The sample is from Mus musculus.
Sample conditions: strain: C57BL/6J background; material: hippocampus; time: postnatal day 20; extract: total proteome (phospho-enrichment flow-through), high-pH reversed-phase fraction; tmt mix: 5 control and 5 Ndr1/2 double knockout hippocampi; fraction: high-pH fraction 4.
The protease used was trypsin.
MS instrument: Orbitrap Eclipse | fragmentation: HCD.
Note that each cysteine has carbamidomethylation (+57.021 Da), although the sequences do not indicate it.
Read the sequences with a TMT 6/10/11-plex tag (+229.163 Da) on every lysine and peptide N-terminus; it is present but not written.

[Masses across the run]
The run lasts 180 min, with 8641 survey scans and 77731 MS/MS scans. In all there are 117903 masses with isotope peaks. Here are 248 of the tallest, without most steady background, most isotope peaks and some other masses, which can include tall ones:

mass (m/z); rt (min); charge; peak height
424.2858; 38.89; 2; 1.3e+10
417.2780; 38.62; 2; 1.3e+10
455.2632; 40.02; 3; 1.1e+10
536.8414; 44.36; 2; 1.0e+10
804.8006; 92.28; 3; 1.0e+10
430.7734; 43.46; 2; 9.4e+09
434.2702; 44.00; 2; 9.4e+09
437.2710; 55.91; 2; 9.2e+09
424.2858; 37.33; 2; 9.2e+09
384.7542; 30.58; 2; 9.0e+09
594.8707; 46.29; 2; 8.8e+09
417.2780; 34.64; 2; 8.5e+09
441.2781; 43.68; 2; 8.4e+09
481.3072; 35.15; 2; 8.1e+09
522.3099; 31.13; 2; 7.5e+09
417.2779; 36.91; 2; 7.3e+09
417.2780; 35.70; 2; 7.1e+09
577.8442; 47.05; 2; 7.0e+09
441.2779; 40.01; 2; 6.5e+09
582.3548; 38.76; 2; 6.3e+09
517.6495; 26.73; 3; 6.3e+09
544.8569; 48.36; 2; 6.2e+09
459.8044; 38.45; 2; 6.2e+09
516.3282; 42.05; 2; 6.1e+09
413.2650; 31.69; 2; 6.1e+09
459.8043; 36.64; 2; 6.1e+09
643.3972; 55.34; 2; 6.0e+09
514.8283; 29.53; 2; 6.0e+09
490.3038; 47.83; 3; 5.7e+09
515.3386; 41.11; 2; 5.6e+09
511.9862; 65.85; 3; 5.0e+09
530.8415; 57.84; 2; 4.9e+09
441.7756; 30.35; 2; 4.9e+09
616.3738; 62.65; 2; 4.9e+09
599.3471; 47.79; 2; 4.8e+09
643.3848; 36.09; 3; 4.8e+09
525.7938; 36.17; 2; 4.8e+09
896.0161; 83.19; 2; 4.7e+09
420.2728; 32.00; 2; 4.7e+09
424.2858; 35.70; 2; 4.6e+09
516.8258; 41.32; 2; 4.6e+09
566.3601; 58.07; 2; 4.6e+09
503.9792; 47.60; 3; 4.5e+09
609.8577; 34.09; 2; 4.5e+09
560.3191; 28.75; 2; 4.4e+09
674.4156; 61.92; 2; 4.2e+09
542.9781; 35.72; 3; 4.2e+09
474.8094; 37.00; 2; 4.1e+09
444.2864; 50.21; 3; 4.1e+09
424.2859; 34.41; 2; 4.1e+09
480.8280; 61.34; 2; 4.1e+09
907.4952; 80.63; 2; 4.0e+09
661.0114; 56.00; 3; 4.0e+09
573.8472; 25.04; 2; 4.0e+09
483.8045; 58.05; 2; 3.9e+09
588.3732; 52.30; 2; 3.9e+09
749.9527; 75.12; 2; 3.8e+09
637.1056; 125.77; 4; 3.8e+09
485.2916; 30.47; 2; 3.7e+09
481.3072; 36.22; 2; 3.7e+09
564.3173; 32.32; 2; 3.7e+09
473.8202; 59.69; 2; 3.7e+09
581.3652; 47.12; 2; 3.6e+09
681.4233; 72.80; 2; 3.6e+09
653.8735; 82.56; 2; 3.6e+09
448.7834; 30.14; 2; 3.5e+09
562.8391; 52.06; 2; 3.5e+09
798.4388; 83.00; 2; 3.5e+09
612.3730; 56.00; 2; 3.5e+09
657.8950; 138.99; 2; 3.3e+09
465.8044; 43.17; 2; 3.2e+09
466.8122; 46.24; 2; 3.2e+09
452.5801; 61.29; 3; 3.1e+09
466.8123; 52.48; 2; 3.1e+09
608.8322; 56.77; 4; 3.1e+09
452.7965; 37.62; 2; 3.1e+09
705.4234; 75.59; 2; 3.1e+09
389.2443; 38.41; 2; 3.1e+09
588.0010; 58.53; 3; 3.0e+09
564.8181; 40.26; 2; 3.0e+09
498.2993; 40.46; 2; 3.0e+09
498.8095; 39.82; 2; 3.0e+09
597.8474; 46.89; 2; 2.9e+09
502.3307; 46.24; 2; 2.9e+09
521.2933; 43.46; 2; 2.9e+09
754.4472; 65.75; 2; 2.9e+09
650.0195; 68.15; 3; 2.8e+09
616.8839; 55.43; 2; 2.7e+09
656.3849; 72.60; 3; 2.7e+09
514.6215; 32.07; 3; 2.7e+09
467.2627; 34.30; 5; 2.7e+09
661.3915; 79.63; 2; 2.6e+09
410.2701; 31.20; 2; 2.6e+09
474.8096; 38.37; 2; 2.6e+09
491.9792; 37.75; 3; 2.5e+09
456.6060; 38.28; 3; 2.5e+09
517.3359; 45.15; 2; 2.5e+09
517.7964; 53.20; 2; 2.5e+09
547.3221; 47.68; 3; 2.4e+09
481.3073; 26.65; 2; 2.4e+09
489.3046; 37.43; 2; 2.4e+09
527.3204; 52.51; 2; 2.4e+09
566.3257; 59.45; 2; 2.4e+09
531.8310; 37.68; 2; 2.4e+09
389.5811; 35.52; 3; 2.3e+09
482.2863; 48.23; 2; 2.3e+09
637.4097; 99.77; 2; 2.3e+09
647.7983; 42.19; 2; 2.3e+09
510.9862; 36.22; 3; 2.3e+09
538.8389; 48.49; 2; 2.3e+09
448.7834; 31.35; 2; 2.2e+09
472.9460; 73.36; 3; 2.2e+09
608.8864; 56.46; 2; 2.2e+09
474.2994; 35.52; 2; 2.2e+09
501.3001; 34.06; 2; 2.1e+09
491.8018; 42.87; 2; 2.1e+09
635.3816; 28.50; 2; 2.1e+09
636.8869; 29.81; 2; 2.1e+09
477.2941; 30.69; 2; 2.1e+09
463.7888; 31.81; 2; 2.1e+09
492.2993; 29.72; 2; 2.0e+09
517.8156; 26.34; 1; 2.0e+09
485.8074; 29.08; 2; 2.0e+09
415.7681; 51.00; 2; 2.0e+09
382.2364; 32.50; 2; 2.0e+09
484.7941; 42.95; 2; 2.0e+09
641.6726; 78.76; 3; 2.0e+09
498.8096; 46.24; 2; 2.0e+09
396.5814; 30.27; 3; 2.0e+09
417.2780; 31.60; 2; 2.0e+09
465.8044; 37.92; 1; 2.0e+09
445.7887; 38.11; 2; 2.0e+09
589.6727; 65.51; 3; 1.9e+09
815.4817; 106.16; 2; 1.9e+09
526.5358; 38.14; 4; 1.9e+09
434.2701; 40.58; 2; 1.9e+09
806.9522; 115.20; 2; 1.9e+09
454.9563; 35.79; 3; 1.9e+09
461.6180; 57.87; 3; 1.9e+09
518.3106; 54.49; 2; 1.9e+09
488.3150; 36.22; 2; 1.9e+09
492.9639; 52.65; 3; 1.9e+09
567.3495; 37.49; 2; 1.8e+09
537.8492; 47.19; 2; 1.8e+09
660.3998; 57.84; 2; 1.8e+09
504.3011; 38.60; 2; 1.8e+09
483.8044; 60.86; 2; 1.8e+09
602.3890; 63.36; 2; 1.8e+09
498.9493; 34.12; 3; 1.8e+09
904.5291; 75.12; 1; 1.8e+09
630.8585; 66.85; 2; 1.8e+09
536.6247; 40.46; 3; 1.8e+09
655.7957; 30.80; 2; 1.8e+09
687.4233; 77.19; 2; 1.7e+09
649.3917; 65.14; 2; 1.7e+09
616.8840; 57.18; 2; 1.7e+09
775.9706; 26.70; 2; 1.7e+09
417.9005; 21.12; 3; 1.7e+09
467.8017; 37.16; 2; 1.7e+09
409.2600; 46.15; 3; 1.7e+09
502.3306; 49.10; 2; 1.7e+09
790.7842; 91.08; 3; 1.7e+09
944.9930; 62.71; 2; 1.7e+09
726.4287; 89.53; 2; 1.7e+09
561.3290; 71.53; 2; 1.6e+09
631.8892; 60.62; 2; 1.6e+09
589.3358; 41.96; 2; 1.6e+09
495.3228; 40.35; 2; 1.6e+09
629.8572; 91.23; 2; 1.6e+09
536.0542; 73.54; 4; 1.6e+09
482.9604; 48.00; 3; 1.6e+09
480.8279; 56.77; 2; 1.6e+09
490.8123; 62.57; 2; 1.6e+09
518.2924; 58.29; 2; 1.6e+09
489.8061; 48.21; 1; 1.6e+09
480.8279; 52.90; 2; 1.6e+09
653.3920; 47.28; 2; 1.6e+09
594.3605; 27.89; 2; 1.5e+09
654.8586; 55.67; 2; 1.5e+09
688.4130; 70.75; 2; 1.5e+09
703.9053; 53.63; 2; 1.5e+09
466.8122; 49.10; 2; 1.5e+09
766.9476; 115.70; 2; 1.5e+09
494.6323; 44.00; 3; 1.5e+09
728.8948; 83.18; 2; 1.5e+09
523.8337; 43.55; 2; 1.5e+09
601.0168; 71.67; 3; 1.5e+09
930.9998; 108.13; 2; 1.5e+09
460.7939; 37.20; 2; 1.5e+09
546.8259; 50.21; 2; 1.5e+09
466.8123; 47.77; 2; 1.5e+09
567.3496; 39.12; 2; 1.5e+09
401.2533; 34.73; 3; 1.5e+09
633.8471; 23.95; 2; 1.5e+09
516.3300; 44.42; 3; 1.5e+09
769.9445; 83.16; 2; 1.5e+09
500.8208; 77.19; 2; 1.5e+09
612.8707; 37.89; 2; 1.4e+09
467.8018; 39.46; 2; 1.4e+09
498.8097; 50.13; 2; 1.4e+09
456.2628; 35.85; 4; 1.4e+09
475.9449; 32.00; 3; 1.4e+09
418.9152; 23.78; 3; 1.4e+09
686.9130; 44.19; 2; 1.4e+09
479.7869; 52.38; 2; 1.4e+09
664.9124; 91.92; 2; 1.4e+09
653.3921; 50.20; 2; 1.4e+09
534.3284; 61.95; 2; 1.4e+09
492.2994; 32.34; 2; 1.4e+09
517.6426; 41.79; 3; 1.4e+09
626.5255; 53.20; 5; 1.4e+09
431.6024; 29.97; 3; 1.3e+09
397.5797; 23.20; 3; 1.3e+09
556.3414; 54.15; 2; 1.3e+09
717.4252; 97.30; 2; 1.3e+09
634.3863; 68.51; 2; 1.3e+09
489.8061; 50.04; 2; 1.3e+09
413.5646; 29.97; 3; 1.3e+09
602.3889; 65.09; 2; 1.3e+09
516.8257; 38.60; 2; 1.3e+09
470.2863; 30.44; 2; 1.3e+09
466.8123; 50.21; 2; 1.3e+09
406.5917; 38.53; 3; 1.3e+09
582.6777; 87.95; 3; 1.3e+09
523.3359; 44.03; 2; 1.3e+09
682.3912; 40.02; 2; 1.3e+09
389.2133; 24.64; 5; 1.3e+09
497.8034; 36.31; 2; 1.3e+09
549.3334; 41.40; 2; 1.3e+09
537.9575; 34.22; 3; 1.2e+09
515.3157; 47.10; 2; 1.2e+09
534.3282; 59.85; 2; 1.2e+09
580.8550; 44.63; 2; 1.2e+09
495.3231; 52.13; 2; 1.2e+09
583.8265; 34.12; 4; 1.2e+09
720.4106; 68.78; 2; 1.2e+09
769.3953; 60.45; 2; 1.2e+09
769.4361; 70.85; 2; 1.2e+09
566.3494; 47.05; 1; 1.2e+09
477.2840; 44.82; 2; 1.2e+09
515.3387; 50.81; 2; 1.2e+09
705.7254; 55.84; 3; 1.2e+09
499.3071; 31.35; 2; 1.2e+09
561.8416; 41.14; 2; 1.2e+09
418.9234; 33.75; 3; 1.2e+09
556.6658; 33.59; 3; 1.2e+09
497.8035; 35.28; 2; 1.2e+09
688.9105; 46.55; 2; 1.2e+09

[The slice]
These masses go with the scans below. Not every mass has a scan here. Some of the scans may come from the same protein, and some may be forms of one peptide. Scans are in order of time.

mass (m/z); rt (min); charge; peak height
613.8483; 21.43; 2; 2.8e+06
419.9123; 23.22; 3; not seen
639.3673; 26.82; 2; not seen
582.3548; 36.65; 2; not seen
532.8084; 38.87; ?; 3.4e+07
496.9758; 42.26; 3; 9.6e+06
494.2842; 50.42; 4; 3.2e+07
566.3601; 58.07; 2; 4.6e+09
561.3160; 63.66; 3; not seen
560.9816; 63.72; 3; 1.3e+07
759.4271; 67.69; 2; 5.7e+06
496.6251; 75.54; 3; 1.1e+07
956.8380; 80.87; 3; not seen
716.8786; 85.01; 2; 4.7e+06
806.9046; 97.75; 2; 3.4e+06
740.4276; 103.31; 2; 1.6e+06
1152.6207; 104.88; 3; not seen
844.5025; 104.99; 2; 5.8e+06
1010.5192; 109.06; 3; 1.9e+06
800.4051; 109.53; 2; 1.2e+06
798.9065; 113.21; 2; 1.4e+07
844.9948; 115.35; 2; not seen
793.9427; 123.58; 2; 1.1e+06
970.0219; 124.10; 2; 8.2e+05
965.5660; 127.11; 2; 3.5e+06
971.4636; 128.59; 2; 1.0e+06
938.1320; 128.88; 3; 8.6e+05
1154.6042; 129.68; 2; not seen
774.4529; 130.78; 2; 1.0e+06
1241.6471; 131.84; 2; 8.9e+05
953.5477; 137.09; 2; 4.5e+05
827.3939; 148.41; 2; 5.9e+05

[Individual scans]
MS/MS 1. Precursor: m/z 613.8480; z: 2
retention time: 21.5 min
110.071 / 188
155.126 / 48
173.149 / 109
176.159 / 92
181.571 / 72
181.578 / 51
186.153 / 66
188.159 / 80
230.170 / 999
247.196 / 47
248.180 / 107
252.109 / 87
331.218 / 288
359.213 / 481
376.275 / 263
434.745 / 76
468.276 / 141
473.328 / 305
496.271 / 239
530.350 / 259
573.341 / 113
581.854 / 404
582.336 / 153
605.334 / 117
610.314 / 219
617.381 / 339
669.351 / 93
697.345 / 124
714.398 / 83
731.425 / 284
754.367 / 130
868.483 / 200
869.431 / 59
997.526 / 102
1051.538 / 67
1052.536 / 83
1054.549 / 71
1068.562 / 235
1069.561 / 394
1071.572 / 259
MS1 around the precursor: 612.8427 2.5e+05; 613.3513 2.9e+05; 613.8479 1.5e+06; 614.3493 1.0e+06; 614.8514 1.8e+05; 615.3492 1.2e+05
ID: EHNSGPK (confidence 0.99)
Annotation: 376.275 y1 +K, 473.328 y2 +P, 530.350 y3 +G, 617.381 y4 +S, 731.425 y5 +N, 868.483 y6 +H, 434.745 y6 2+, 359.213 b1 +E, 496.271 b2 +H, 610.314 b3 +N, 697.345 b4 +S, 754.367 b5 +G, 714.398 y5-NH3, 331.218 a1, 468.276 a2, 669.351 a4, 605.334 prec-NH3 2+, 252.109 int(HN), 110.071 H immonium, 230.170 whole tag

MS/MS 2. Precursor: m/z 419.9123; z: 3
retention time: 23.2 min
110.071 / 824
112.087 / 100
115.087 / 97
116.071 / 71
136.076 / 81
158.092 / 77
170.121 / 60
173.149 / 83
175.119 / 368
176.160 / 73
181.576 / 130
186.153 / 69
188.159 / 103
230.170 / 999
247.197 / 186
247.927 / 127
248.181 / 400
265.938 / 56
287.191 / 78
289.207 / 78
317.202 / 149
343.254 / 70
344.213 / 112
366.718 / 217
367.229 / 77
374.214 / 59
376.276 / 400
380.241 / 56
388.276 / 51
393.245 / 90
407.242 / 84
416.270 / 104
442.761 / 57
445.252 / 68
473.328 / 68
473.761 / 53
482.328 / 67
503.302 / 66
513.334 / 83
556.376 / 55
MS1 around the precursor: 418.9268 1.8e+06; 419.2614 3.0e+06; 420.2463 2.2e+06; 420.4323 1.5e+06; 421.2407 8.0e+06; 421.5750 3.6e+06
ID: LRGQEAAQR (confidence 0.90)
Annotation: 175.119 y1 +R, 374.214 y3 +AQ, 445.252 y4 +A, 343.254 b1 +L, 556.376 b3 +RG, 407.242 b5 2+ +QE, 442.761 b6 2+ +A, 158.092 y1-NH3, 482.328 b2-NH3, 112.087 R-NH3 immonium, 230.170 whole tag

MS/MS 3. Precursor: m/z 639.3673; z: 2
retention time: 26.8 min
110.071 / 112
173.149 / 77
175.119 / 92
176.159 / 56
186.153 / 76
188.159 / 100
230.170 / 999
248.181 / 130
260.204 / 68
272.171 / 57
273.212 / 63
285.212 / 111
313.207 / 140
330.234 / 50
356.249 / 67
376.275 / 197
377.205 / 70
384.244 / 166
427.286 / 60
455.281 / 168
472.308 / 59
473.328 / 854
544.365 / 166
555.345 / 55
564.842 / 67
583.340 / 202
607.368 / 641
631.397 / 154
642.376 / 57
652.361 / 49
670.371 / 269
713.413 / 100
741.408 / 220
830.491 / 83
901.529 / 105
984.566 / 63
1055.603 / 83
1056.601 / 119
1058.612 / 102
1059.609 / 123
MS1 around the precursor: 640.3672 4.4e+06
ID: M[Oxidation]AAQSAPK (confidence 0.99)
Annotation: 376.275 y1 +K, 473.328 y2 +P, 544.365 y3 +A, 631.397 y4 +S, 830.491 y6 +AQ, 901.529 y7 +A, 377.205 b1 +M[Oxidation], 384.244 b2-CH4SO, 455.281 b3-CH4SO, 583.340 b4-CH4SO, 670.371 b5-CH4SO, 741.408 b6-CH4SO, 607.368 prec-CH4SO 2+, 230.170 whole tag

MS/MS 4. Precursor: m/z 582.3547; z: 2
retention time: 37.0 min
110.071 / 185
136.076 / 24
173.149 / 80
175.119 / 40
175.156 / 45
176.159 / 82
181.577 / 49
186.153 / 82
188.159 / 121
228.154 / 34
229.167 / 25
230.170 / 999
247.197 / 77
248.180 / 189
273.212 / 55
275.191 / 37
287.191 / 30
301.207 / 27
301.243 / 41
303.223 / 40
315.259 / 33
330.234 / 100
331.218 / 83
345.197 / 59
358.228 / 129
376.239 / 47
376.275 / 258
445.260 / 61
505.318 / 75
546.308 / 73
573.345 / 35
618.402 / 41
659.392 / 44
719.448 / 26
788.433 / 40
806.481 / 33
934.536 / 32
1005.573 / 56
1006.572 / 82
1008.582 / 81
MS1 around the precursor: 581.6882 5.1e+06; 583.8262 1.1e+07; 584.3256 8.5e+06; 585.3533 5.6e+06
ID: GATSIEK (confidence 0.85); alternatively GASTIEK (confidence 0.10)
Annotation, assuming the first: 376.275 y1 +K, 505.318 y2 +E, 618.402 y3 +I, 806.481 y5 +TS, 287.191 b1 +G, 358.228 b2 +A, 546.308 b4 +TS, 659.392 b5 +I, 788.433 b6 +E, 330.234 a2, 573.345 prec-H2O 2+, 230.170 whole tag

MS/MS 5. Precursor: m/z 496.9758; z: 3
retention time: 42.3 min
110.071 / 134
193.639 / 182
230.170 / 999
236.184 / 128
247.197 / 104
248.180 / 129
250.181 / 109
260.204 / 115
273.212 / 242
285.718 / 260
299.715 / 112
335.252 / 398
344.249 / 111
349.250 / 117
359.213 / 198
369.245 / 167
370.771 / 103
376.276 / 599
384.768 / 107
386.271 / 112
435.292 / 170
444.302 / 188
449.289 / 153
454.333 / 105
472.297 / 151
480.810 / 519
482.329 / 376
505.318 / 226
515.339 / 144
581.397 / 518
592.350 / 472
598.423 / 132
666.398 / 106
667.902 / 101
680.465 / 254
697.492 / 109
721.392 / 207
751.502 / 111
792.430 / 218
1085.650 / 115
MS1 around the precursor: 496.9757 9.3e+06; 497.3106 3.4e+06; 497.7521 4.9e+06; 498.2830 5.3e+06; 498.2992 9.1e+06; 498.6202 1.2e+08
ID: RLVVAESEK (confidence 0.99)
Annotation: 376.276 y1 +K, 505.318 y2 +E, 592.350 y3 +S, 721.392 y4 +E, 792.430 y5 +A, 386.271 b1 +R, 193.639 b1 2+, 250.181 b2 2+ +L, 598.423 b3 +V, 299.715 b3 2+, 697.492 b4 +V, 349.250 b4 2+, 384.768 b5 2+ +A, 449.289 b6 2+ +E, 482.329 b2-NH3, 581.397 b3-NH3, 680.465 b4-NH3, 751.502 b5-NH3, 230.170 whole tag

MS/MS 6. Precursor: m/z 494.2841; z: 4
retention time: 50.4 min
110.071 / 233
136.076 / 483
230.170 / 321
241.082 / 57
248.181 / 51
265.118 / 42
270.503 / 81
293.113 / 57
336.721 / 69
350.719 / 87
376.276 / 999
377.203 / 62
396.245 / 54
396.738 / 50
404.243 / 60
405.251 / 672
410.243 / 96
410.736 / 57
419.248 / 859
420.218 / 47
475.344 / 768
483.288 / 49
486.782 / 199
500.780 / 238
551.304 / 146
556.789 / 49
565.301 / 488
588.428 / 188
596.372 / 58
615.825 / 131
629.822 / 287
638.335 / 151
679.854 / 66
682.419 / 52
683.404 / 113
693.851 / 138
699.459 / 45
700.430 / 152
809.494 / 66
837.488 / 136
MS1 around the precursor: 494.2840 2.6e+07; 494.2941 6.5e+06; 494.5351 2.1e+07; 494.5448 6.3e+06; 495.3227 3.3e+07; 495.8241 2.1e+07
ID: RNISHYEEQLVK (confidence 0.99)
Annotation: 376.276 y1 +K, 475.344 y2 +V, 588.428 y3 +L, 700.430 b4, 350.719 b4 2+, 837.488 b5 +H, 419.248 b5 2+, 500.780 b6 2+ +Y, 565.301 b7 2+ +E, 377.203 b7 3+, 629.822 b8 2+ +E, 420.218 b8 3+, 693.851 b9 2+ +Q, 699.459 y4-NH3, 483.288 b2-NH3, 596.372 b3-NH3, 682.419 b4-H2O, 683.404 b4-NH3, 410.243 b5-H2O 2+, 410.736 b5-NH3 2+, 556.789 b7-NH3 2+, 809.494 a5, 265.118 int(YE-CO), 293.113 int(YE), 110.071 H immonium, 136.076 Y immonium, 230.170 whole tag

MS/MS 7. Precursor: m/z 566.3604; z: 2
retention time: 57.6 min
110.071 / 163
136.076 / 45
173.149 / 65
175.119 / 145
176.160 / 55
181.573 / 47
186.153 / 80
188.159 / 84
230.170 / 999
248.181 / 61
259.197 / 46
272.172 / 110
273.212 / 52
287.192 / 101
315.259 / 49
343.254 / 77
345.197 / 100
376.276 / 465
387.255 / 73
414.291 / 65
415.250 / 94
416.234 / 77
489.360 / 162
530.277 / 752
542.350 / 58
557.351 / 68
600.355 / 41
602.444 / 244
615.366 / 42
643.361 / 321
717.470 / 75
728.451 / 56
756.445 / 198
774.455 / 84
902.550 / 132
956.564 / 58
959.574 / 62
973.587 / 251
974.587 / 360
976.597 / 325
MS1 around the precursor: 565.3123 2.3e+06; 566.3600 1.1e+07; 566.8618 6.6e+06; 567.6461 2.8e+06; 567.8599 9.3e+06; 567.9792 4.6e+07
ID: DVLGAAK (confidence 0.45); alternatively GGALDIK (confidence 0.05)
Annotation, assuming the first: 376.276 y1 +K, 345.197 b1 +D, 557.351 b3 +VL, 756.445 b6 +GAA, 728.451 a6, 230.170 whole tag

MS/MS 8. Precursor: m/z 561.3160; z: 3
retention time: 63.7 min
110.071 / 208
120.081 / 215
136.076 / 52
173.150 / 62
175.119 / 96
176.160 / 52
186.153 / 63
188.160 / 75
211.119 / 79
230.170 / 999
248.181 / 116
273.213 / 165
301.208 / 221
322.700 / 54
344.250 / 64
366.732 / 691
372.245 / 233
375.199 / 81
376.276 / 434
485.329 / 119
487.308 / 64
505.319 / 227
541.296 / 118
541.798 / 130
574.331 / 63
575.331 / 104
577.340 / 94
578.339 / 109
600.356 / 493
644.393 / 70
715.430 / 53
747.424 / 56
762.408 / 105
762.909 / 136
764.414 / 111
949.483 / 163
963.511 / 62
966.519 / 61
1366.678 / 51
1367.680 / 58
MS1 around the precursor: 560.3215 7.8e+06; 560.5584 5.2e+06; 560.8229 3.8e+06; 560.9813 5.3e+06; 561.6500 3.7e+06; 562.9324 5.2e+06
ID: AALDFSDAREK via the M+1 peak (confidence 0.99)
Annotation: 376.276 y1 +K, 505.319 y2 +E, 366.732 y4 2+ +AR, 541.296 y7 2+ +FSD, 301.208 b1 +A, 372.245 b2 +A, 485.329 b3 +L, 600.356 b4 +D, 747.424 b5 +F, 949.483 b7 +SD, 487.308 y2-H2O, 644.393 y3-NH3, 322.700 y3-NH3 2+, 715.430 y4-NH3, 273.213 a1, 344.250 a2, 120.081 F immonium, 230.170 whole tag, 541.798 y7 2+ M+1

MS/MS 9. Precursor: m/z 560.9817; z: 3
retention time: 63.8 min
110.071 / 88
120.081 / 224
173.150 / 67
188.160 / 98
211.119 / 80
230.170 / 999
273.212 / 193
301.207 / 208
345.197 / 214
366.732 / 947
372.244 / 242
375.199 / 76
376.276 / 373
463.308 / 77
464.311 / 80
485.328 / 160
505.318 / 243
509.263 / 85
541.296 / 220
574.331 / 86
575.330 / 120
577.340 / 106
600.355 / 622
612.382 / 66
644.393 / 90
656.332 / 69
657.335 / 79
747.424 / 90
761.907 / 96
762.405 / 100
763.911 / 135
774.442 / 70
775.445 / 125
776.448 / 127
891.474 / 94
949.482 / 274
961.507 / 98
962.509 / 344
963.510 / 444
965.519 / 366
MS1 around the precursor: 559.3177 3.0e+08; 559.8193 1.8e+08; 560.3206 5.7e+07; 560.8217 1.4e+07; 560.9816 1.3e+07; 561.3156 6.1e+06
ID: AALDFSDAREK (confidence 0.99)
Annotation: 376.276 y1 +K, 505.318 y2 +E, 366.732 y4 2+ +AR, 541.296 y7 2+ +FSD, 301.207 b1 +A, 372.244 b2 +A, 485.328 b3 +L, 600.355 b4 +D, 747.424 b5 +F, 949.482 b7 +SD, 644.393 y3-NH3, 273.212 a1, 120.081 F immonium, 230.170 whole tag

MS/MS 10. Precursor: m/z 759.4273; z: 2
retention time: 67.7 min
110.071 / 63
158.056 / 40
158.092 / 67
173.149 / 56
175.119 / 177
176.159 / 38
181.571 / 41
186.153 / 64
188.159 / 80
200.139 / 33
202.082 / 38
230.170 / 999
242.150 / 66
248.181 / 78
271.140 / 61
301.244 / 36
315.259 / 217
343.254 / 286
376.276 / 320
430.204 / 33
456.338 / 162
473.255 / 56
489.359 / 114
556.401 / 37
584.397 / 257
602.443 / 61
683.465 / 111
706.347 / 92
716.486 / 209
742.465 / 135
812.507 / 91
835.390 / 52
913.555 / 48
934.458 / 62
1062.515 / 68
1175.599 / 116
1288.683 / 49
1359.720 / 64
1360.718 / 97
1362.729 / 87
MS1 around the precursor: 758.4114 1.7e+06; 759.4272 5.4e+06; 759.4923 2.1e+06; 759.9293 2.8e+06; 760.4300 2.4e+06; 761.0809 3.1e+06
ID: LLQVETASNSAR (confidence 0.99)
Annotation: 175.119 y1 +R, 706.347 y7, 835.390 y8 +E, 934.458 y9 +V, 1062.515 y10 +Q, 1175.599 y11 +L, 343.254 b1 +L, 456.338 b2 +L, 584.397 b3 +Q, 683.465 b4 +V, 812.507 b5 +E, 913.555 b6 +T, 158.092 y1-NH3, 430.204 y4-NH3, 315.259 a1, 556.401 a3, 230.170 whole tag

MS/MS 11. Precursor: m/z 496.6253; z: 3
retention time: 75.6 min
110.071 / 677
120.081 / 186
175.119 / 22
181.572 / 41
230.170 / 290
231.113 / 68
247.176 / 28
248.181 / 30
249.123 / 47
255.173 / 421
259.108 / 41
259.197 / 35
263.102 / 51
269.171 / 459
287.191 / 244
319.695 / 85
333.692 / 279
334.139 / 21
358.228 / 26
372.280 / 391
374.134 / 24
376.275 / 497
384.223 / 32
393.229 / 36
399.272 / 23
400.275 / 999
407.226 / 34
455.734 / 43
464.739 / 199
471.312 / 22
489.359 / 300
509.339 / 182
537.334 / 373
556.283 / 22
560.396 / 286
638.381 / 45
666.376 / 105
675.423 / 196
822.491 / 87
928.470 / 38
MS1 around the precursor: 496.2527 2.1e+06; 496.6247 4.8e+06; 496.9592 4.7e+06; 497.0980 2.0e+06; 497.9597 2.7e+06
ID: GLHEFDALK (confidence 0.99)
Annotation: 376.275 y1 +K, 489.359 y2 +L, 560.396 y3 +A, 675.423 y4 +D, 822.491 y5 +F, 287.191 b1 +G, 400.275 b2 +L, 537.334 b3 +H, 269.171 b3 2+, 666.376 b4 +E, 333.692 b4 2+, 407.226 b5 2+ +F, 928.470 b6 +D, 464.739 b6 2+, 455.734 b6-H2O 2+, 259.197 a1, 372.280 a2, 509.339 a3, 638.381 a4, 263.102 int(FD), 334.139 int(FDA), 110.071 H immonium, 120.081 F immonium, 230.170 whole tag

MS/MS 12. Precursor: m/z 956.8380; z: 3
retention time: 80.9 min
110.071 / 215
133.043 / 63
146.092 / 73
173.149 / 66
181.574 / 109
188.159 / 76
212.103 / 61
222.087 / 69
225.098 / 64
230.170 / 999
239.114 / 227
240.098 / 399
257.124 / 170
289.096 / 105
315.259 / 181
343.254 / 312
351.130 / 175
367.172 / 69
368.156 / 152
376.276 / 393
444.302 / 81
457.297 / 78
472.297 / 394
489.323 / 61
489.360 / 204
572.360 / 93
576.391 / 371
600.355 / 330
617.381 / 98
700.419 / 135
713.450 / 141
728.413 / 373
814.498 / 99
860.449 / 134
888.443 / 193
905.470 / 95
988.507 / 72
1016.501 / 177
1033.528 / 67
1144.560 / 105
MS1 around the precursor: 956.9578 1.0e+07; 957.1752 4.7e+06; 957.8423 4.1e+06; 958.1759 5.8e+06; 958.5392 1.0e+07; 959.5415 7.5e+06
ID: LEQQCQQQQQQVEGLTHSLK (confidence 0.99)
Annotation: 376.276 y1 +K, 489.360 y2 +L, 576.391 y3 +S, 713.450 y4 +H, 814.498 y5 +T, 343.254 b1 +L, 472.297 b2 +E, 600.355 b3 +Q, 728.413 b4 +Q, 888.443 b5 +C, 1016.501 b6 +Q, 1144.560 b7 +Q, 315.259 a1, 444.302 a2, 572.360 a3, 700.419 a4, 860.449 a5, 988.507 a6, 225.098 int(HS), 239.114 int(TH), 257.124 int(QQ), 289.096 int(QC), 110.071 H immonium, 133.043 C(cam) immonium, 230.170 whole tag

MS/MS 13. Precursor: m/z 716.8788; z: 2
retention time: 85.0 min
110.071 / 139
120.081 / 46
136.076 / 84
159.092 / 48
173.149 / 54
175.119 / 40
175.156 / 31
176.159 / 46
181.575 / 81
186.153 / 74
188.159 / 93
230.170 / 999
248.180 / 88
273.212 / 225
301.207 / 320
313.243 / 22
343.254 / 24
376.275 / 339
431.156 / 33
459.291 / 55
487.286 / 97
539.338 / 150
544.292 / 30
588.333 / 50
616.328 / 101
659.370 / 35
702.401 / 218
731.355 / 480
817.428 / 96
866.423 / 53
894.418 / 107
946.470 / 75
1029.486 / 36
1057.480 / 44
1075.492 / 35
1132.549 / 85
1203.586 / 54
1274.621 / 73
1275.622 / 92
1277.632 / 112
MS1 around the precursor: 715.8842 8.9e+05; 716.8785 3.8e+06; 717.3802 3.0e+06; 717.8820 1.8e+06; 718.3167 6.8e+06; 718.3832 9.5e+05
ID: AWEDYYK (confidence 0.99)
Annotation: 376.275 y1 +K, 539.338 y2 +Y, 702.401 y3 +Y, 817.428 y4 +D, 946.470 y5 +E, 1132.549 y6 +W, 301.207 b1 +A, 487.286 b2 +W, 616.328 b3 +E, 731.355 b4 +D, 894.418 b5 +Y, 1057.480 b6 +Y, 273.212 a1, 459.291 a2, 588.333 a3, 866.423 a5, 1029.486 a6, 431.156 int(WED), 136.076 Y immonium, 159.092 W immonium, 230.170 whole tag

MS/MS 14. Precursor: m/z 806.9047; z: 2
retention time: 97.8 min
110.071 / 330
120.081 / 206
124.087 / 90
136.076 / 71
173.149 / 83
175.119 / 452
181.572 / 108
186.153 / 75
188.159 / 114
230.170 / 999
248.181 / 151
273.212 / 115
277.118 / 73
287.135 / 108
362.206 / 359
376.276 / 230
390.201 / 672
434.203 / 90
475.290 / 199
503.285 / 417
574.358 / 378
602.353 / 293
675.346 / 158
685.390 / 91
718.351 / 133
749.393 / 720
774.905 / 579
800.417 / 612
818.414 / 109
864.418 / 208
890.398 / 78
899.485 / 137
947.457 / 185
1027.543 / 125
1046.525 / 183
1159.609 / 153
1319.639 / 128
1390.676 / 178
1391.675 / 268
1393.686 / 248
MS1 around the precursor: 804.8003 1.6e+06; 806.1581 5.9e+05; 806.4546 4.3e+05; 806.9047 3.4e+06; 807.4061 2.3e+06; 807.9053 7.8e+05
ID: CLVM[Oxidation]DVQAFER (confidence 0.99)
Annotation: 175.119 y1 +R, 390.201 b1 +C, 503.285 b2 +L, 602.353 b3 +V, 749.393 b4 +M[Oxidation], 864.418 b5 +D, 287.135 y2-NH3, 434.203 y3-NH3, 947.457 y8-CH4SO, 1046.525 y9-CH4SO, 1159.609 y10-CH4SO, 685.390 b4-CH4SO, 800.417 b5-CH4SO, 899.485 b6-CH4SO, 1027.543 b7-CH4SO, 362.206 a1, 475.290 a2, 574.358 a3, 774.905 prec-CH4SO 2+, 277.118 int(FE), 120.081 F immonium, 230.170 whole tag

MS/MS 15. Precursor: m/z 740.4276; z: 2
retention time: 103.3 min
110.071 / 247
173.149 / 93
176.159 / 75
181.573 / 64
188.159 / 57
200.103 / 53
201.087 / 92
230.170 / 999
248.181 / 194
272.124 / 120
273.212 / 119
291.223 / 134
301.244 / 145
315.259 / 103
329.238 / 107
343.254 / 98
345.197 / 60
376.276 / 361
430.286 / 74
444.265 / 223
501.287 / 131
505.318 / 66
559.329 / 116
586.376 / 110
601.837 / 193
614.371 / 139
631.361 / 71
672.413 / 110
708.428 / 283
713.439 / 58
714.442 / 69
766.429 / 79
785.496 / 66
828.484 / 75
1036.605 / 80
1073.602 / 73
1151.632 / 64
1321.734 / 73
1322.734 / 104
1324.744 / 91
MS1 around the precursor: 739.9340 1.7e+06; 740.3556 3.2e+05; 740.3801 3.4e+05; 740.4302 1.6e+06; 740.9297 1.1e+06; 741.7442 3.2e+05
ID: ISELLGM[Oxidation]DK (confidence 0.99)
Annotation: 376.276 y1 +K, 343.254 b1 +I, 430.286 b2 +S, 559.329 b3 +E, 672.413 b4 +L, 785.496 b5 +L, 631.361 y4-CH4SO, 1073.602 y8-CH4SO, 315.259 a1, 708.428 prec-CH4SO 2+, 230.170 whole tag
Probably co-isolated: VDGLVNFEK, charge 2, m/z 739.93; its peaks: 444.265 b2, 501.287 b3, 505.318 y2, 614.371 b4, 713.439 b5, 766.429 y4

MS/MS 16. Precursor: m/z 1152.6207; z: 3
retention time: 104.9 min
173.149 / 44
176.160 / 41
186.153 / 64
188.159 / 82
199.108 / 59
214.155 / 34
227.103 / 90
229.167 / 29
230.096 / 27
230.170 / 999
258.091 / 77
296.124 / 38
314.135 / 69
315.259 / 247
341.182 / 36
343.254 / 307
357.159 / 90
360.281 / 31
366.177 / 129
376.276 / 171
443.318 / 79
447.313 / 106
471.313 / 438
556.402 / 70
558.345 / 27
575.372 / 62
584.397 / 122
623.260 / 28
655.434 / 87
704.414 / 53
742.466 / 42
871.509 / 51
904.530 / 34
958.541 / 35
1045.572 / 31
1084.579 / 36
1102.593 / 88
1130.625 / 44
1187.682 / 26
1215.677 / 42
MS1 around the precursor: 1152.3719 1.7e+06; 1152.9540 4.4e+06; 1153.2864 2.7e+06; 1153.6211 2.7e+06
ID: IQIASESSGIPERPCVLTGTPESIEQAK (confidence 0.99)
Annotation: 376.276 y1 +K, 447.313 y2 +A, 575.372 y3 +Q, 704.414 y4 +E, 904.530 y6 +SI, 1130.625 y8 +PE, 343.254 b1 +I, 471.313 b2 +Q, 584.397 b3 +I, 655.434 b4 +A, 742.466 b5 +S, 871.509 b6 +E, 958.541 b7 +S, 1045.572 b8 +S, 1102.593 b9 +G, 1215.677 b10 +I, 1084.579 b18 2+, 558.345 y3-NH3, 315.259 a1, 443.318 a2, 556.402 a3, 1187.682 a10, 199.108 int(TP), 227.103 int(PE), 230.096 int(PC-CO), 258.091 int(PC), 296.124 int(PES-H2O), 314.135 int(PES), 357.159 int(PCV), 230.170 whole tag

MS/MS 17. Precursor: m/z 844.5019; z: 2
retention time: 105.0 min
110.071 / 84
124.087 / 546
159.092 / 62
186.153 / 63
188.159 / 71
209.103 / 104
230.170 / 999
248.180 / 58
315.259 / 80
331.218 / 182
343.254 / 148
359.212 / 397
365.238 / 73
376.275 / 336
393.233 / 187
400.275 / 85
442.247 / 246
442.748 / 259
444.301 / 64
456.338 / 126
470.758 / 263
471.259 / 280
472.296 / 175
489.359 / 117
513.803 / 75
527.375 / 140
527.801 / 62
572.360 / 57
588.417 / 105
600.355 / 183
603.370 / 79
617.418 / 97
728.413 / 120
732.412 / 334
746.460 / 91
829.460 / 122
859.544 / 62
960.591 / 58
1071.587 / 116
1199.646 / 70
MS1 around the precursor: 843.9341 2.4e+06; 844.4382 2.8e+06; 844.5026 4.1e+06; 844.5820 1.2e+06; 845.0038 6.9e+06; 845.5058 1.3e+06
ID: ELQQTLEQLK (confidence 0.99)
Annotation: 376.275 y1 +K, 489.359 y2 +L, 617.418 y3 +Q, 746.460 y4 +E, 859.544 y5 +L, 960.591 y6 +T, 359.212 b1 +E, 472.296 b2 +L, 600.355 b3 +Q, 728.413 b4 +Q, 829.460 b5 +T, 1071.587 b7 +LE, 1199.646 b8 +Q, 331.218 a1, 444.301 a2, 572.360 a3, 471.259 int(LQQT), 230.170 whole tag

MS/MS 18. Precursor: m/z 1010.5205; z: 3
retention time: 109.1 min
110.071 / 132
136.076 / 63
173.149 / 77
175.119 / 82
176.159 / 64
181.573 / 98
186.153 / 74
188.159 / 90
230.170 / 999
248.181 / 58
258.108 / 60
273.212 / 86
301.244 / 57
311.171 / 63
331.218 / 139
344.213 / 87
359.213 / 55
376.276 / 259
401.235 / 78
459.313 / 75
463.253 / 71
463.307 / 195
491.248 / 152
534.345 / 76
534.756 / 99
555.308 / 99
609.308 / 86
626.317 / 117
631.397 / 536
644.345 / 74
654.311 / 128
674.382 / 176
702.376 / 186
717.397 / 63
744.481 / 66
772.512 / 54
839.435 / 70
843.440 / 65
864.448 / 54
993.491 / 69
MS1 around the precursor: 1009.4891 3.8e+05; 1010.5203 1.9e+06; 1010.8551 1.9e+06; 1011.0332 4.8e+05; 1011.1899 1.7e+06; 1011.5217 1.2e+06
ID: NGPGFHNDM[Oxidation]DGNSTIQELLIPASK (confidence 0.90)
Annotation: 376.276 y1 +K, 463.307 y2 +S, 534.345 y3 +A, 631.397 y4 +P, 744.481 y5 +I, 344.213 b1 +N, 401.235 b2 +G, 555.308 b4 +PG, 702.376 b5 +F, 839.435 b6 +H, 534.756 b8 2+ +ND, 674.382 a5, 110.071 H immonium, 230.170 whole tag

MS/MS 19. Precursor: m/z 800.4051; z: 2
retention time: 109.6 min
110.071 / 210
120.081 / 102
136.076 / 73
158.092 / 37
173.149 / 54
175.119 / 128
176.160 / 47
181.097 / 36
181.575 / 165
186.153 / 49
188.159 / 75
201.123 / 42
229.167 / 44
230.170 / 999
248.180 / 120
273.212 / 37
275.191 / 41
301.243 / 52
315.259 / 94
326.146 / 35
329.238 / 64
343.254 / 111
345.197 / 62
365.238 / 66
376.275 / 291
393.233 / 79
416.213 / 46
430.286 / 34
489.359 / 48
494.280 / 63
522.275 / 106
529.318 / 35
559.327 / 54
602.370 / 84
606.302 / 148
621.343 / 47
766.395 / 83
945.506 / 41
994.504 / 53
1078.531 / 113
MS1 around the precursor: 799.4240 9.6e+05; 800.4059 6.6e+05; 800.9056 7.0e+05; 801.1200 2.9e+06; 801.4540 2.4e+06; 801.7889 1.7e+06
ID: YEPFLDCALSR (confidence 0.99)
Annotation: 175.119 y1 +R, 606.302 y5, 1078.531 y9, 393.233 b1 +Y, 522.275 b2 +E, 766.395 b4 +PF, 994.504 b6 +LD, 158.092 y1-NH3, 365.238 a1, 494.280 a2, 120.081 F immonium, 136.076 Y immonium, 230.170 whole tag

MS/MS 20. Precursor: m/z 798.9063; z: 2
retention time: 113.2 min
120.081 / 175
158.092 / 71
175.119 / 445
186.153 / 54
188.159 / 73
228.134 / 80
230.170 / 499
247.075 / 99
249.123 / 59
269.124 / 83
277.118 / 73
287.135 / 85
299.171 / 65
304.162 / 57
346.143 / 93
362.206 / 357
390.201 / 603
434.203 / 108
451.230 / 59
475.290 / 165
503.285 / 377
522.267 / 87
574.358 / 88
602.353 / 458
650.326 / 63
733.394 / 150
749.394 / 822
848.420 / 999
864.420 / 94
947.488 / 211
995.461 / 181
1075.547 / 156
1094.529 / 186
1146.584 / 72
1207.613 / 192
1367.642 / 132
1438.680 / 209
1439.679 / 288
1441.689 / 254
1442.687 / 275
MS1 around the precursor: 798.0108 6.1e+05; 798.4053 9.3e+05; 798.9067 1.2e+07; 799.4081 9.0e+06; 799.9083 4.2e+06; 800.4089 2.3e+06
Against scan 14, the neutral mass is about 16.00 Da lighter. The peaks in common include scan 14's b1, b2, b3 and y1. Moved by the same mass: scan 14's b4 to 733.394, b5 to 848.420.
ID: CLVMDVQAFER (confidence 0.99)
Annotation: 175.119 y1 +R, 304.162 y2 +E, 451.230 y3 +F, 522.267 y4 +A, 650.326 y5 +Q, 749.394 y6 +V, 864.420 y7 +D, 995.461 y8 +M, 1094.529 y9 +V, 1207.613 y10 +L, 390.201 b1 +C, 503.285 b2 +L, 602.353 b3 +V, 733.394 b4 +M, 848.420 b5 +D, 947.488 b6 +V, 1075.547 b7 +Q, 1146.584 b8 +A, 158.092 y1-NH3, 287.135 y2-NH3, 434.203 y3-NH3, 362.206 a1, 475.290 a2, 574.358 a3, 228.134 int(VQ), 247.075 int(MD), 249.123 int(FE-CO), 277.118 int(FE), 299.171 int(VQA), 346.143 int(VMD), 120.081 F immonium, 230.170 whole tag

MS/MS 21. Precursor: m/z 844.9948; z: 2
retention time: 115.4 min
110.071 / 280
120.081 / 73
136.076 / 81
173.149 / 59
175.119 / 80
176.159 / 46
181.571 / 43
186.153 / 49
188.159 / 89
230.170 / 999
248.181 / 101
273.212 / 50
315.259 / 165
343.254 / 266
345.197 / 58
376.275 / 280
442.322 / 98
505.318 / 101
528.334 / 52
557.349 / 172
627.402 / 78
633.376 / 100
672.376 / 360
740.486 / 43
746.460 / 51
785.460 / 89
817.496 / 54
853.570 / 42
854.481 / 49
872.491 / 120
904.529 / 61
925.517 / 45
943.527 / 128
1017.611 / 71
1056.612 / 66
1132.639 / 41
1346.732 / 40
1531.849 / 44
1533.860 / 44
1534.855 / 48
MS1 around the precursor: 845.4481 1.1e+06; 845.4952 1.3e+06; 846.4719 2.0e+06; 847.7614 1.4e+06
ID: LVDDLSALQEK (confidence 0.99)
Annotation: 376.275 y1 +K, 505.318 y2 +E, 633.376 y3 +Q, 746.460 y4 +L, 817.496 y5 +A, 904.529 y6 +S, 1017.611 y7 +L, 1132.639 y8 +D, 1346.732 y10 +VD, 343.254 b1 +L, 442.322 b2 +V, 557.349 b3 +D, 672.376 b4 +D, 785.460 b5 +L, 872.491 b6 +S, 943.527 b7 +A, 1056.612 b8 +L, 854.481 b6-H2O, 925.517 b7-H2O, 315.259 a1, 230.170 whole tag

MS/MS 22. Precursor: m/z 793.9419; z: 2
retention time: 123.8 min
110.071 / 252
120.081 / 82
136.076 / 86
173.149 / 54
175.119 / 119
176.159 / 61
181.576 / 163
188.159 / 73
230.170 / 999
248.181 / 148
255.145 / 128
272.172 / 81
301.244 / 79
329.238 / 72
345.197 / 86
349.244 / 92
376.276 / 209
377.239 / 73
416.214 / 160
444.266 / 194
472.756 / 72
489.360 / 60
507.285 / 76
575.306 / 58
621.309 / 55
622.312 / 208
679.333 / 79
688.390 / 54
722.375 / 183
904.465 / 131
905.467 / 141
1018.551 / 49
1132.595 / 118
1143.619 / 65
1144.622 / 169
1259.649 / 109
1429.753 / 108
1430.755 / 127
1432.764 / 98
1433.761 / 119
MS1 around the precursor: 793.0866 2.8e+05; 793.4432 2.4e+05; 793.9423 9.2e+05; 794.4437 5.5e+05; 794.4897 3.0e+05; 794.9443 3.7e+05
ID: VDMLSEINIAPR (confidence 0.99)
Annotation: 175.119 y1 +R, 272.172 y2 +P, 1143.619 y10, 329.238 b1 +V, 444.266 b2 +D, 575.306 b3 +M, 688.390 b4 +L, 904.465 b6 +SE, 255.145 y2-NH3, 621.309 y11-NH3 2+, 301.244 a1, 230.170 whole tag, 905.467 b6 M+1

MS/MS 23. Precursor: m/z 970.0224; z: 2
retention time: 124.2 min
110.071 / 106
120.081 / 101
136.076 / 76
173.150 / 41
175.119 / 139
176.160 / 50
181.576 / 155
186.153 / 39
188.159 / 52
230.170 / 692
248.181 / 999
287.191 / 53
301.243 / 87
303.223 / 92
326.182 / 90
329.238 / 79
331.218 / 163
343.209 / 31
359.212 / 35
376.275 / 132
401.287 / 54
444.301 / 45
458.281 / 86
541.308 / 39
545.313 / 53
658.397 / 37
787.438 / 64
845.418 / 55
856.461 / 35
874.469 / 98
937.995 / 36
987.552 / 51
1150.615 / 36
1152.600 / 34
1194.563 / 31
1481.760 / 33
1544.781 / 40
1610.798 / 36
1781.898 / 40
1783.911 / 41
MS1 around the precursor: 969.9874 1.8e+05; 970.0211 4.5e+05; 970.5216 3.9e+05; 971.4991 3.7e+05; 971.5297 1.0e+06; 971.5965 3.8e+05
ID: VESLESLYFTPTPAR (confidence 0.99)
Annotation: 175.119 y1 +R, 343.209 y3 +PA, 541.308 y5 +PT, 1152.600 y10, 1481.760 y13 +SLE, 1610.798 y14 +E, 329.238 b1 +V, 458.281 b2 +E, 545.313 b3 +S, 658.397 b4 +L, 787.438 b5 +E, 874.469 b6 +S, 987.552 b7 +L, 1150.615 b8 +Y, 326.182 y3-NH3, 856.461 b6-H2O, 301.243 a1, 120.081 F immonium, 136.076 Y immonium, 230.170 whole tag

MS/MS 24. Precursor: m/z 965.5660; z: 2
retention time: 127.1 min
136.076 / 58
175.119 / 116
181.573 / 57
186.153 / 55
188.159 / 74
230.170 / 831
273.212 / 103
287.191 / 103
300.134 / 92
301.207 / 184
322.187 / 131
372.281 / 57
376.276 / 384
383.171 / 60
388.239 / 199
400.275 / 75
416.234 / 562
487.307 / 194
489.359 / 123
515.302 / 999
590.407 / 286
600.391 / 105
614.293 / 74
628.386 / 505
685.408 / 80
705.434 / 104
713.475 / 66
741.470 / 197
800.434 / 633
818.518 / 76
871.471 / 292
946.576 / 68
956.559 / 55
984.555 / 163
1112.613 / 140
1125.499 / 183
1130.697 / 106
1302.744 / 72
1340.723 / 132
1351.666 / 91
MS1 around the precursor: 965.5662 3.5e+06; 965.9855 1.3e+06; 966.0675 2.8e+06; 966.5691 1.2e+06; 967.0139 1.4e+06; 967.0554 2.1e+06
ID: GEVLGDALQLDTLK (confidence 0.99)
Annotation: 376.276 y1 +K, 489.359 y2 +L, 590.407 y3 +T, 705.434 y4 +D, 818.518 y5 +L, 946.576 y6 +Q, 1130.697 y8 +AL, 1302.744 y10 +GD, 287.191 b1 +G, 416.234 b2 +E, 515.302 b3 +V, 628.386 b4 +L, 685.408 b5 +G, 800.434 b6 +D, 871.471 b7 +A, 984.555 b8 +L, 1112.613 b9 +Q, 1340.723 b11 +LD, 388.239 a2, 487.307 a3, 600.391 a4, 956.559 prec-H2O 2+, 230.170 whole tag

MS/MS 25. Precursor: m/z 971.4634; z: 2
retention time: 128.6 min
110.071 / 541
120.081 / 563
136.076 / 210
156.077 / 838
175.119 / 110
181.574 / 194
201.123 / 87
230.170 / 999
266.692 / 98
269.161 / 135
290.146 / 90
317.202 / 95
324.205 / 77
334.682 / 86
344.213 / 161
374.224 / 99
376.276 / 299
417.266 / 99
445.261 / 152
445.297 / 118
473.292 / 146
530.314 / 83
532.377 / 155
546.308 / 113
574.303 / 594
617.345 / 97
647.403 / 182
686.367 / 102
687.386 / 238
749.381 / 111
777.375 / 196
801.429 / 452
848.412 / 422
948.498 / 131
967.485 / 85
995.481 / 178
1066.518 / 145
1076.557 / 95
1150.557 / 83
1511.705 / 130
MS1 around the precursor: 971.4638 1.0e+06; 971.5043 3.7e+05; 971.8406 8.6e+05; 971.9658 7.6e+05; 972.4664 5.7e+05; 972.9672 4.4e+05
ID: SGVGSCAFATVEDYLH (confidence 0.99)
Annotation: 156.077 y1 +H, 269.161 y2 +L, 317.202 b1 +S, 374.224 b2 +G, 473.292 b3 +V, 530.314 b4 +G, 617.345 b5 +S, 777.375 b6 +C, 848.412 b7 +A, 995.481 b8 +F, 1066.518 b9 +A, 445.297 a3, 749.381 a6, 967.485 a8, 201.123 int(TV), 110.071 H immonium, 120.081 F immonium, 136.076 Y immonium, 230.170 whole tag
Probably co-isolated: NTEINFQLGIEFDEVTADDRK, charge 3, m/z 971.50; its peaks: 376.276 y1, 445.261 b2, 532.377 y2, 574.303 b3, 647.403 y3, 687.386 b4, 801.429 b5, 948.498 b6, 1076.557 b7

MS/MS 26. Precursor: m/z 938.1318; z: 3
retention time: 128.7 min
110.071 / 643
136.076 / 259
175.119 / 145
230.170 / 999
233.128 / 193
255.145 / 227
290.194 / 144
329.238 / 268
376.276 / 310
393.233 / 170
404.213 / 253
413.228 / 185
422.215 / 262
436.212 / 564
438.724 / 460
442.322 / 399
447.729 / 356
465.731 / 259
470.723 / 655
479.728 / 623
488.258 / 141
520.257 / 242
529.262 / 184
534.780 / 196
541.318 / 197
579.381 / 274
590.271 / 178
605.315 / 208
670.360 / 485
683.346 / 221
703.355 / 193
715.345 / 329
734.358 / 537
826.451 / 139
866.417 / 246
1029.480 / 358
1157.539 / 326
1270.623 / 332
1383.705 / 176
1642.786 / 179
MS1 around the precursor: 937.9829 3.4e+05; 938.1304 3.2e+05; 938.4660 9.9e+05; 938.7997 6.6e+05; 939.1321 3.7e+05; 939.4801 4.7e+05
ID: M[Oxidation]VEEHSVLSGDILQYYLACSPR (confidence 0.99)
Annotation: 175.119 y1 +R, 590.271 y5, 703.355 y6 +L, 866.417 y7 +Y, 1029.480 y8 +Y, 1157.539 y9 +Q, 1270.623 y10 +L, 1383.705 y11 +I, 1642.786 y14 +SGD, 605.315 b3 +M[Oxidation]VE, 734.358 b4 +E, 436.212 b5 2+ +H, 479.728 b6 2+ +S, 529.262 b7 2+ +V, 715.345 b11 2+, 255.145 y2-NH3, 683.346 y11-H2O 2+, 541.318 b3-CH4SO, 670.360 b4-CH4SO, 470.723 b6-H2O 2+, 520.257 b7-H2O 2+, 110.071 H immonium, 136.076 Y immonium, 230.170 whole tag

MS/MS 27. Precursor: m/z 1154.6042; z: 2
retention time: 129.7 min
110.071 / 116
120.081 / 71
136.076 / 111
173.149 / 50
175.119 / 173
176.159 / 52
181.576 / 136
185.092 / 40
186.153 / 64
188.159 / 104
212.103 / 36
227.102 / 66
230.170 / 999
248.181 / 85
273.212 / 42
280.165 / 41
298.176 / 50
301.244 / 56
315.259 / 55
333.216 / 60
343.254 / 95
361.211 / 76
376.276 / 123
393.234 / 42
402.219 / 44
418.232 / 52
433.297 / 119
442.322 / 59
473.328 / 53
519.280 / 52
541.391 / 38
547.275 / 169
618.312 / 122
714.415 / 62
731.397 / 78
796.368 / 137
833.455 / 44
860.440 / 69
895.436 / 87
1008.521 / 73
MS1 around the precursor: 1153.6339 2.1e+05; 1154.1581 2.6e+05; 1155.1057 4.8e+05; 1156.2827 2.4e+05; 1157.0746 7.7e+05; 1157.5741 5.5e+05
ID: MGEAIETTQQLYPSLLER (confidence 0.90)
Annotation: 175.119 y1 +R, 714.415 y6, 361.211 b1 +M, 418.232 b2 +G, 547.275 b3 +E, 618.312 b4 +A, 731.397 b5 +I, 860.440 b6 +E, 333.216 a1, 519.280 a3, 280.165 int(PSL-H2O), 298.176 int(PSL), 136.076 Y immonium, 230.170 whole tag

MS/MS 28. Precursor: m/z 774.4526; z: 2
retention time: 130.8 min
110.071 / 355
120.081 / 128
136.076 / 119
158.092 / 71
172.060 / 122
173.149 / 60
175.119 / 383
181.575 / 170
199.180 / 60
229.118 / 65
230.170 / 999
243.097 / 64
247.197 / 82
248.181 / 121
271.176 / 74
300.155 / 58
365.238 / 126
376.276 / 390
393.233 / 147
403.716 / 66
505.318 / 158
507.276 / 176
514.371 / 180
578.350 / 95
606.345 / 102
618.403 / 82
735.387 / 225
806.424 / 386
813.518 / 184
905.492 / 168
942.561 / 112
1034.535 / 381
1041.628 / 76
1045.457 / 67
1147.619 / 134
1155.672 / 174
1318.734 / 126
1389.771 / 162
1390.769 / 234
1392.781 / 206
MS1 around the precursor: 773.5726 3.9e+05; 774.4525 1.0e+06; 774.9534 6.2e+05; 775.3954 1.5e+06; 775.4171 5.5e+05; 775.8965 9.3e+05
ID: YNVEAVELLIR (confidence 0.99)
Annotation: 175.119 y1 +R, 514.371 y4 +LLI, 813.518 y7 +AVE, 942.561 y8 +E, 1041.628 y9 +V, 1155.672 y10 +N, 393.233 b1 +Y, 507.276 b2 +N, 606.345 b3 +V, 735.387 b4 +E, 806.424 b5 +A, 905.492 b6 +V, 1034.535 b7 +E, 1147.619 b8 +L, 158.092 y1-NH3, 271.176 y2-NH3, 365.238 a1, 229.118 int(VE), 300.155 int(VEA), 136.076 Y immonium, 230.170 whole tag

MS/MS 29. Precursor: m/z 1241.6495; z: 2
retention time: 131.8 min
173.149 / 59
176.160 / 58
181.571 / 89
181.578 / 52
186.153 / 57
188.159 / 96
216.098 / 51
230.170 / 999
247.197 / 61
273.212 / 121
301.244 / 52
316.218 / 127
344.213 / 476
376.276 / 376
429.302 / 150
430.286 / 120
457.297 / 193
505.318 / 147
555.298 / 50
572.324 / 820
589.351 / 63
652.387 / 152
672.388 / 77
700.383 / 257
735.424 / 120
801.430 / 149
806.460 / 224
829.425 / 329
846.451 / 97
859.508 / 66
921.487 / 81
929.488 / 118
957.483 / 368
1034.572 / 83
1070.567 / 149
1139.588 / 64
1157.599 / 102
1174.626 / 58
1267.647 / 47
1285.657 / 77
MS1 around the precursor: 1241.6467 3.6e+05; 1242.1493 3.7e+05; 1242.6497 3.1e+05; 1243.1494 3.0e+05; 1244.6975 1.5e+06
ID: NLDQEQLSQVLDAM[Oxidation]FEK (confidence 0.99)
Annotation: 376.276 y1 +K, 505.318 y2 +E, 652.387 y3 +F, 344.213 b1 +N, 457.297 b2 +L, 572.324 b3 +D, 700.383 b4 +Q, 829.425 b5 +E, 957.483 b6 +Q, 1070.567 b7 +L, 1157.599 b8 +S, 1285.657 b9 +Q, 735.424 y4-CH4SO, 806.460 y5-CH4SO, 921.487 y6-CH4SO, 1034.572 y7-CH4SO, 555.298 b3-NH3, 1139.588 b8-H2O, 1267.647 b9-H2O, 316.218 a1, 429.302 a2, 672.388 a4, 801.430 a5, 929.488 a6, 216.098 int(SQ), 230.170 whole tag

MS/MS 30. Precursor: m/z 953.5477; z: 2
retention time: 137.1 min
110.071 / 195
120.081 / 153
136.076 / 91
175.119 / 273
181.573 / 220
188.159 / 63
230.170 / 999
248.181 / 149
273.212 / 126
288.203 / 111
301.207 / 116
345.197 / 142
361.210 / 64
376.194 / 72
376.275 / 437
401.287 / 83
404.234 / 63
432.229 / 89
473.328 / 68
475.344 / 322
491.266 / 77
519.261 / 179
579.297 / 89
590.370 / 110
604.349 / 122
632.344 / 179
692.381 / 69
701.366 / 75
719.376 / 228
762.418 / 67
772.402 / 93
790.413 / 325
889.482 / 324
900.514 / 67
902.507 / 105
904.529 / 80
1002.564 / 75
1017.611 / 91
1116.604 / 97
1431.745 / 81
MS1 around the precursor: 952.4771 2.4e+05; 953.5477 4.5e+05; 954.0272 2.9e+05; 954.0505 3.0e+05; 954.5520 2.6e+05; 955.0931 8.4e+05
ID: DSSLSAVLNSIDVK (confidence 0.99)
Annotation: 376.275 y1 +K, 475.344 y2 +V, 590.370 y3 +D, 904.529 y6 +NSI, 1017.611 y7 +L, 345.197 b1 +D, 432.229 b2 +S, 519.261 b3 +S, 632.344 b4 +L, 719.376 b5 +S, 790.413 b6 +A, 889.482 b7 +V, 1002.564 b8 +L, 1116.604 b9 +N, 1431.745 b12 +SID, 701.366 b5-H2O, 772.402 b6-H2O, 404.234 a2, 491.266 a3, 604.349 a4, 762.418 a6, 230.170 whole tag

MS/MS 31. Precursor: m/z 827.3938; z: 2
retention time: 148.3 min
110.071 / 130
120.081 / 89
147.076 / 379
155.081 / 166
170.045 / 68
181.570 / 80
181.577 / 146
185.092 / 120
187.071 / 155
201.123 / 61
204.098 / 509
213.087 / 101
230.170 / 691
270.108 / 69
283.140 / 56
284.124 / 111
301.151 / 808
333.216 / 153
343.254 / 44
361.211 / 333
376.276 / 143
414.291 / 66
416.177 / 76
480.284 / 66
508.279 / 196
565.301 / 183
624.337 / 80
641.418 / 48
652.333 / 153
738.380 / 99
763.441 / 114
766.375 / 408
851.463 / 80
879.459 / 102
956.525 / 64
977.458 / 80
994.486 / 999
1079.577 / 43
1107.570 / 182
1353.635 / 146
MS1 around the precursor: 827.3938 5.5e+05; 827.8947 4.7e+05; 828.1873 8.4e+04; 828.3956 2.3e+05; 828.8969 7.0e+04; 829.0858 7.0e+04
ID: MFGSNLDLMDPGQ (confidence 0.99)
Annotation: 147.076 y1 +Q, 204.098 y2 +G, 301.151 y3 +P, 416.177 y4 +D, 361.211 b1 +M, 508.279 b2 +F, 565.301 b3 +G, 652.333 b4 +S, 766.375 b5 +N, 879.459 b6 +L, 994.486 b7 +D, 1107.570 b8 +L, 1353.635 b10 +MD, 187.071 y2-NH3, 283.140 y3-H2O, 284.124 y3-NH3, 977.458 b7-NH3, 333.216 a1, 480.284 a2, 624.337 a4, 738.380 a5, 851.463 a6, 1079.577 a8, 155.081 int(PG), 185.092 int(DP-CO), 213.087 int(DP), 270.108 int(DPG), 120.081 F immonium, 230.170 whole tag

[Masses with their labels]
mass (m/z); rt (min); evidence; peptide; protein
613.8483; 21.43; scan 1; EHNSGPK; Suclg1
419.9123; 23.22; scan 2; LRGQEAAQR; Numa1
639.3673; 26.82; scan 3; M[Oxidation]AAQSAPK; Chtop
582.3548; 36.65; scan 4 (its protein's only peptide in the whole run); GATSIEK; Klhl5 (rests on one peptide)
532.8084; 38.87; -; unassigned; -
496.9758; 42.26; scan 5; RLVVAESEK; Numa1
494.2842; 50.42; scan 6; RNISHYEEQLVK; Prkar2a
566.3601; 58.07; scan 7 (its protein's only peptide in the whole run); DVLGAAK (only a guess); Ddx10, if the peptide is right (rests on one peptide)
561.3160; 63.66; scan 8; AALDFSDAREK via the M+1 peak; Ryr2
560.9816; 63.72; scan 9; AALDFSDAREK; Ryr2
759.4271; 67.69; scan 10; LLQVETASNSAR; Numa1
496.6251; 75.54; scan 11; GLHEFDALK; Pik3cb
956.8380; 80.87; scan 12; LEQQCQQQQQQVEGLTHSLK; Numa1
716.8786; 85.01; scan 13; AWEDYYK; Fubp3
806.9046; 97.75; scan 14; CLVM[Oxidation]DVQAFER; Prkar2a
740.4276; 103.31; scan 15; ISELLGM[Oxidation]DK; Ryr2
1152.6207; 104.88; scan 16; IQIASESSGIPERPCVLTGTPESIEQAK; Fubp3
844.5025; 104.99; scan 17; ELQQTLEQLK; Numa1
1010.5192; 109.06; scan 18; NGPGFHNDM[Oxidation]DGNSTIQELLIPASK; Fubp3
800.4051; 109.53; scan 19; YEPFLDCALSR; Pik3cb
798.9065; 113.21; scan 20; CLVMDVQAFER; Prkar2a
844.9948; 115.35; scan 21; LVDDLSALQEK; Numa1
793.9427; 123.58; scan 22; VDMLSEINIAPR; Cnot1
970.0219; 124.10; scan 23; VESLESLYFTPTPAR; Numa1
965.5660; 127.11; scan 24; GEVLGDALQLDTLK; Numa1
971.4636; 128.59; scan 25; SGVGSCAFATVEDYLH; Ranbp9
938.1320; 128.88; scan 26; M[Oxidation]VEEHSVLSGDILQYYLACSPR; Ttyh3
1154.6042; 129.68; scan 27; MGEAIETTQQLYPSLLER; Ranbp9
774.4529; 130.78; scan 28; YNVEAVELLIR; Cnot1
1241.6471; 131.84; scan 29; NLDQEQLSQVLDAM[Oxidation]FEK; Prkar2a
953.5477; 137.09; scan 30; DSSLSAVLNSIDVK; Ryr2
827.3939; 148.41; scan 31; MFGSNLDLMDPGQ; Prkar2a

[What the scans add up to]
- Scans 2, 5, 10, 12, 17, 21, 23 and 24: 8 peptides of Nuclear mitotic apparatus protein 1 (Numa1, E9Q7G0). These scans cover residues 404-417, 885-895, 1056-1064, 1069-1078, 1128-1147, 1249-1257, 1267-1278 and 1749-1763 of its 2094 residues.
- Scans 6, 14, 20, 29 and 31: 4 peptides of cAMP-dependent protein kinase type II-alpha regulatory subunit (Prkar2a, P12367). These scans cover residues 139-155, 356-366 and 377-401 of its 401 residues.
- Scans 8, 9, 15 and 30: 3 peptides of Ryanodine receptor 2 (Ryr2, E9Q401). These scans cover residues 4665-4684 and 4690-4703 of its 4966 residues.
- Scans 11 and 19: 2 peptides of Phosphatidylinositol 4,5-bisphosphate 3-kinase catalytic subunit beta isoform (Pik3cb, Q8BTI9). These scans cover residues 127-135 and 642-652 of its 1064 residues.
- Scans 13, 16 and 18: 3 peptides of Far upstream element (FUSE) binding protein 3 (Fubp3, Q3TIX6). These scans cover residues 111-138, 150-173 and 516-522 of its 575 residues.
- Scans 22 and 28: 2 peptides of CCR4-NOT transcription complex subunit 1 (Cnot1, Q6ZQ08). These scans cover residues 1722-1732 and 2151-2162 of its 2375 residues.
- Scans 25 and 27: 2 peptides of Ran-binding protein 9 (Ranbp9, P69566). These scans cover residues 344-361 and 638-653 of its 653 residues.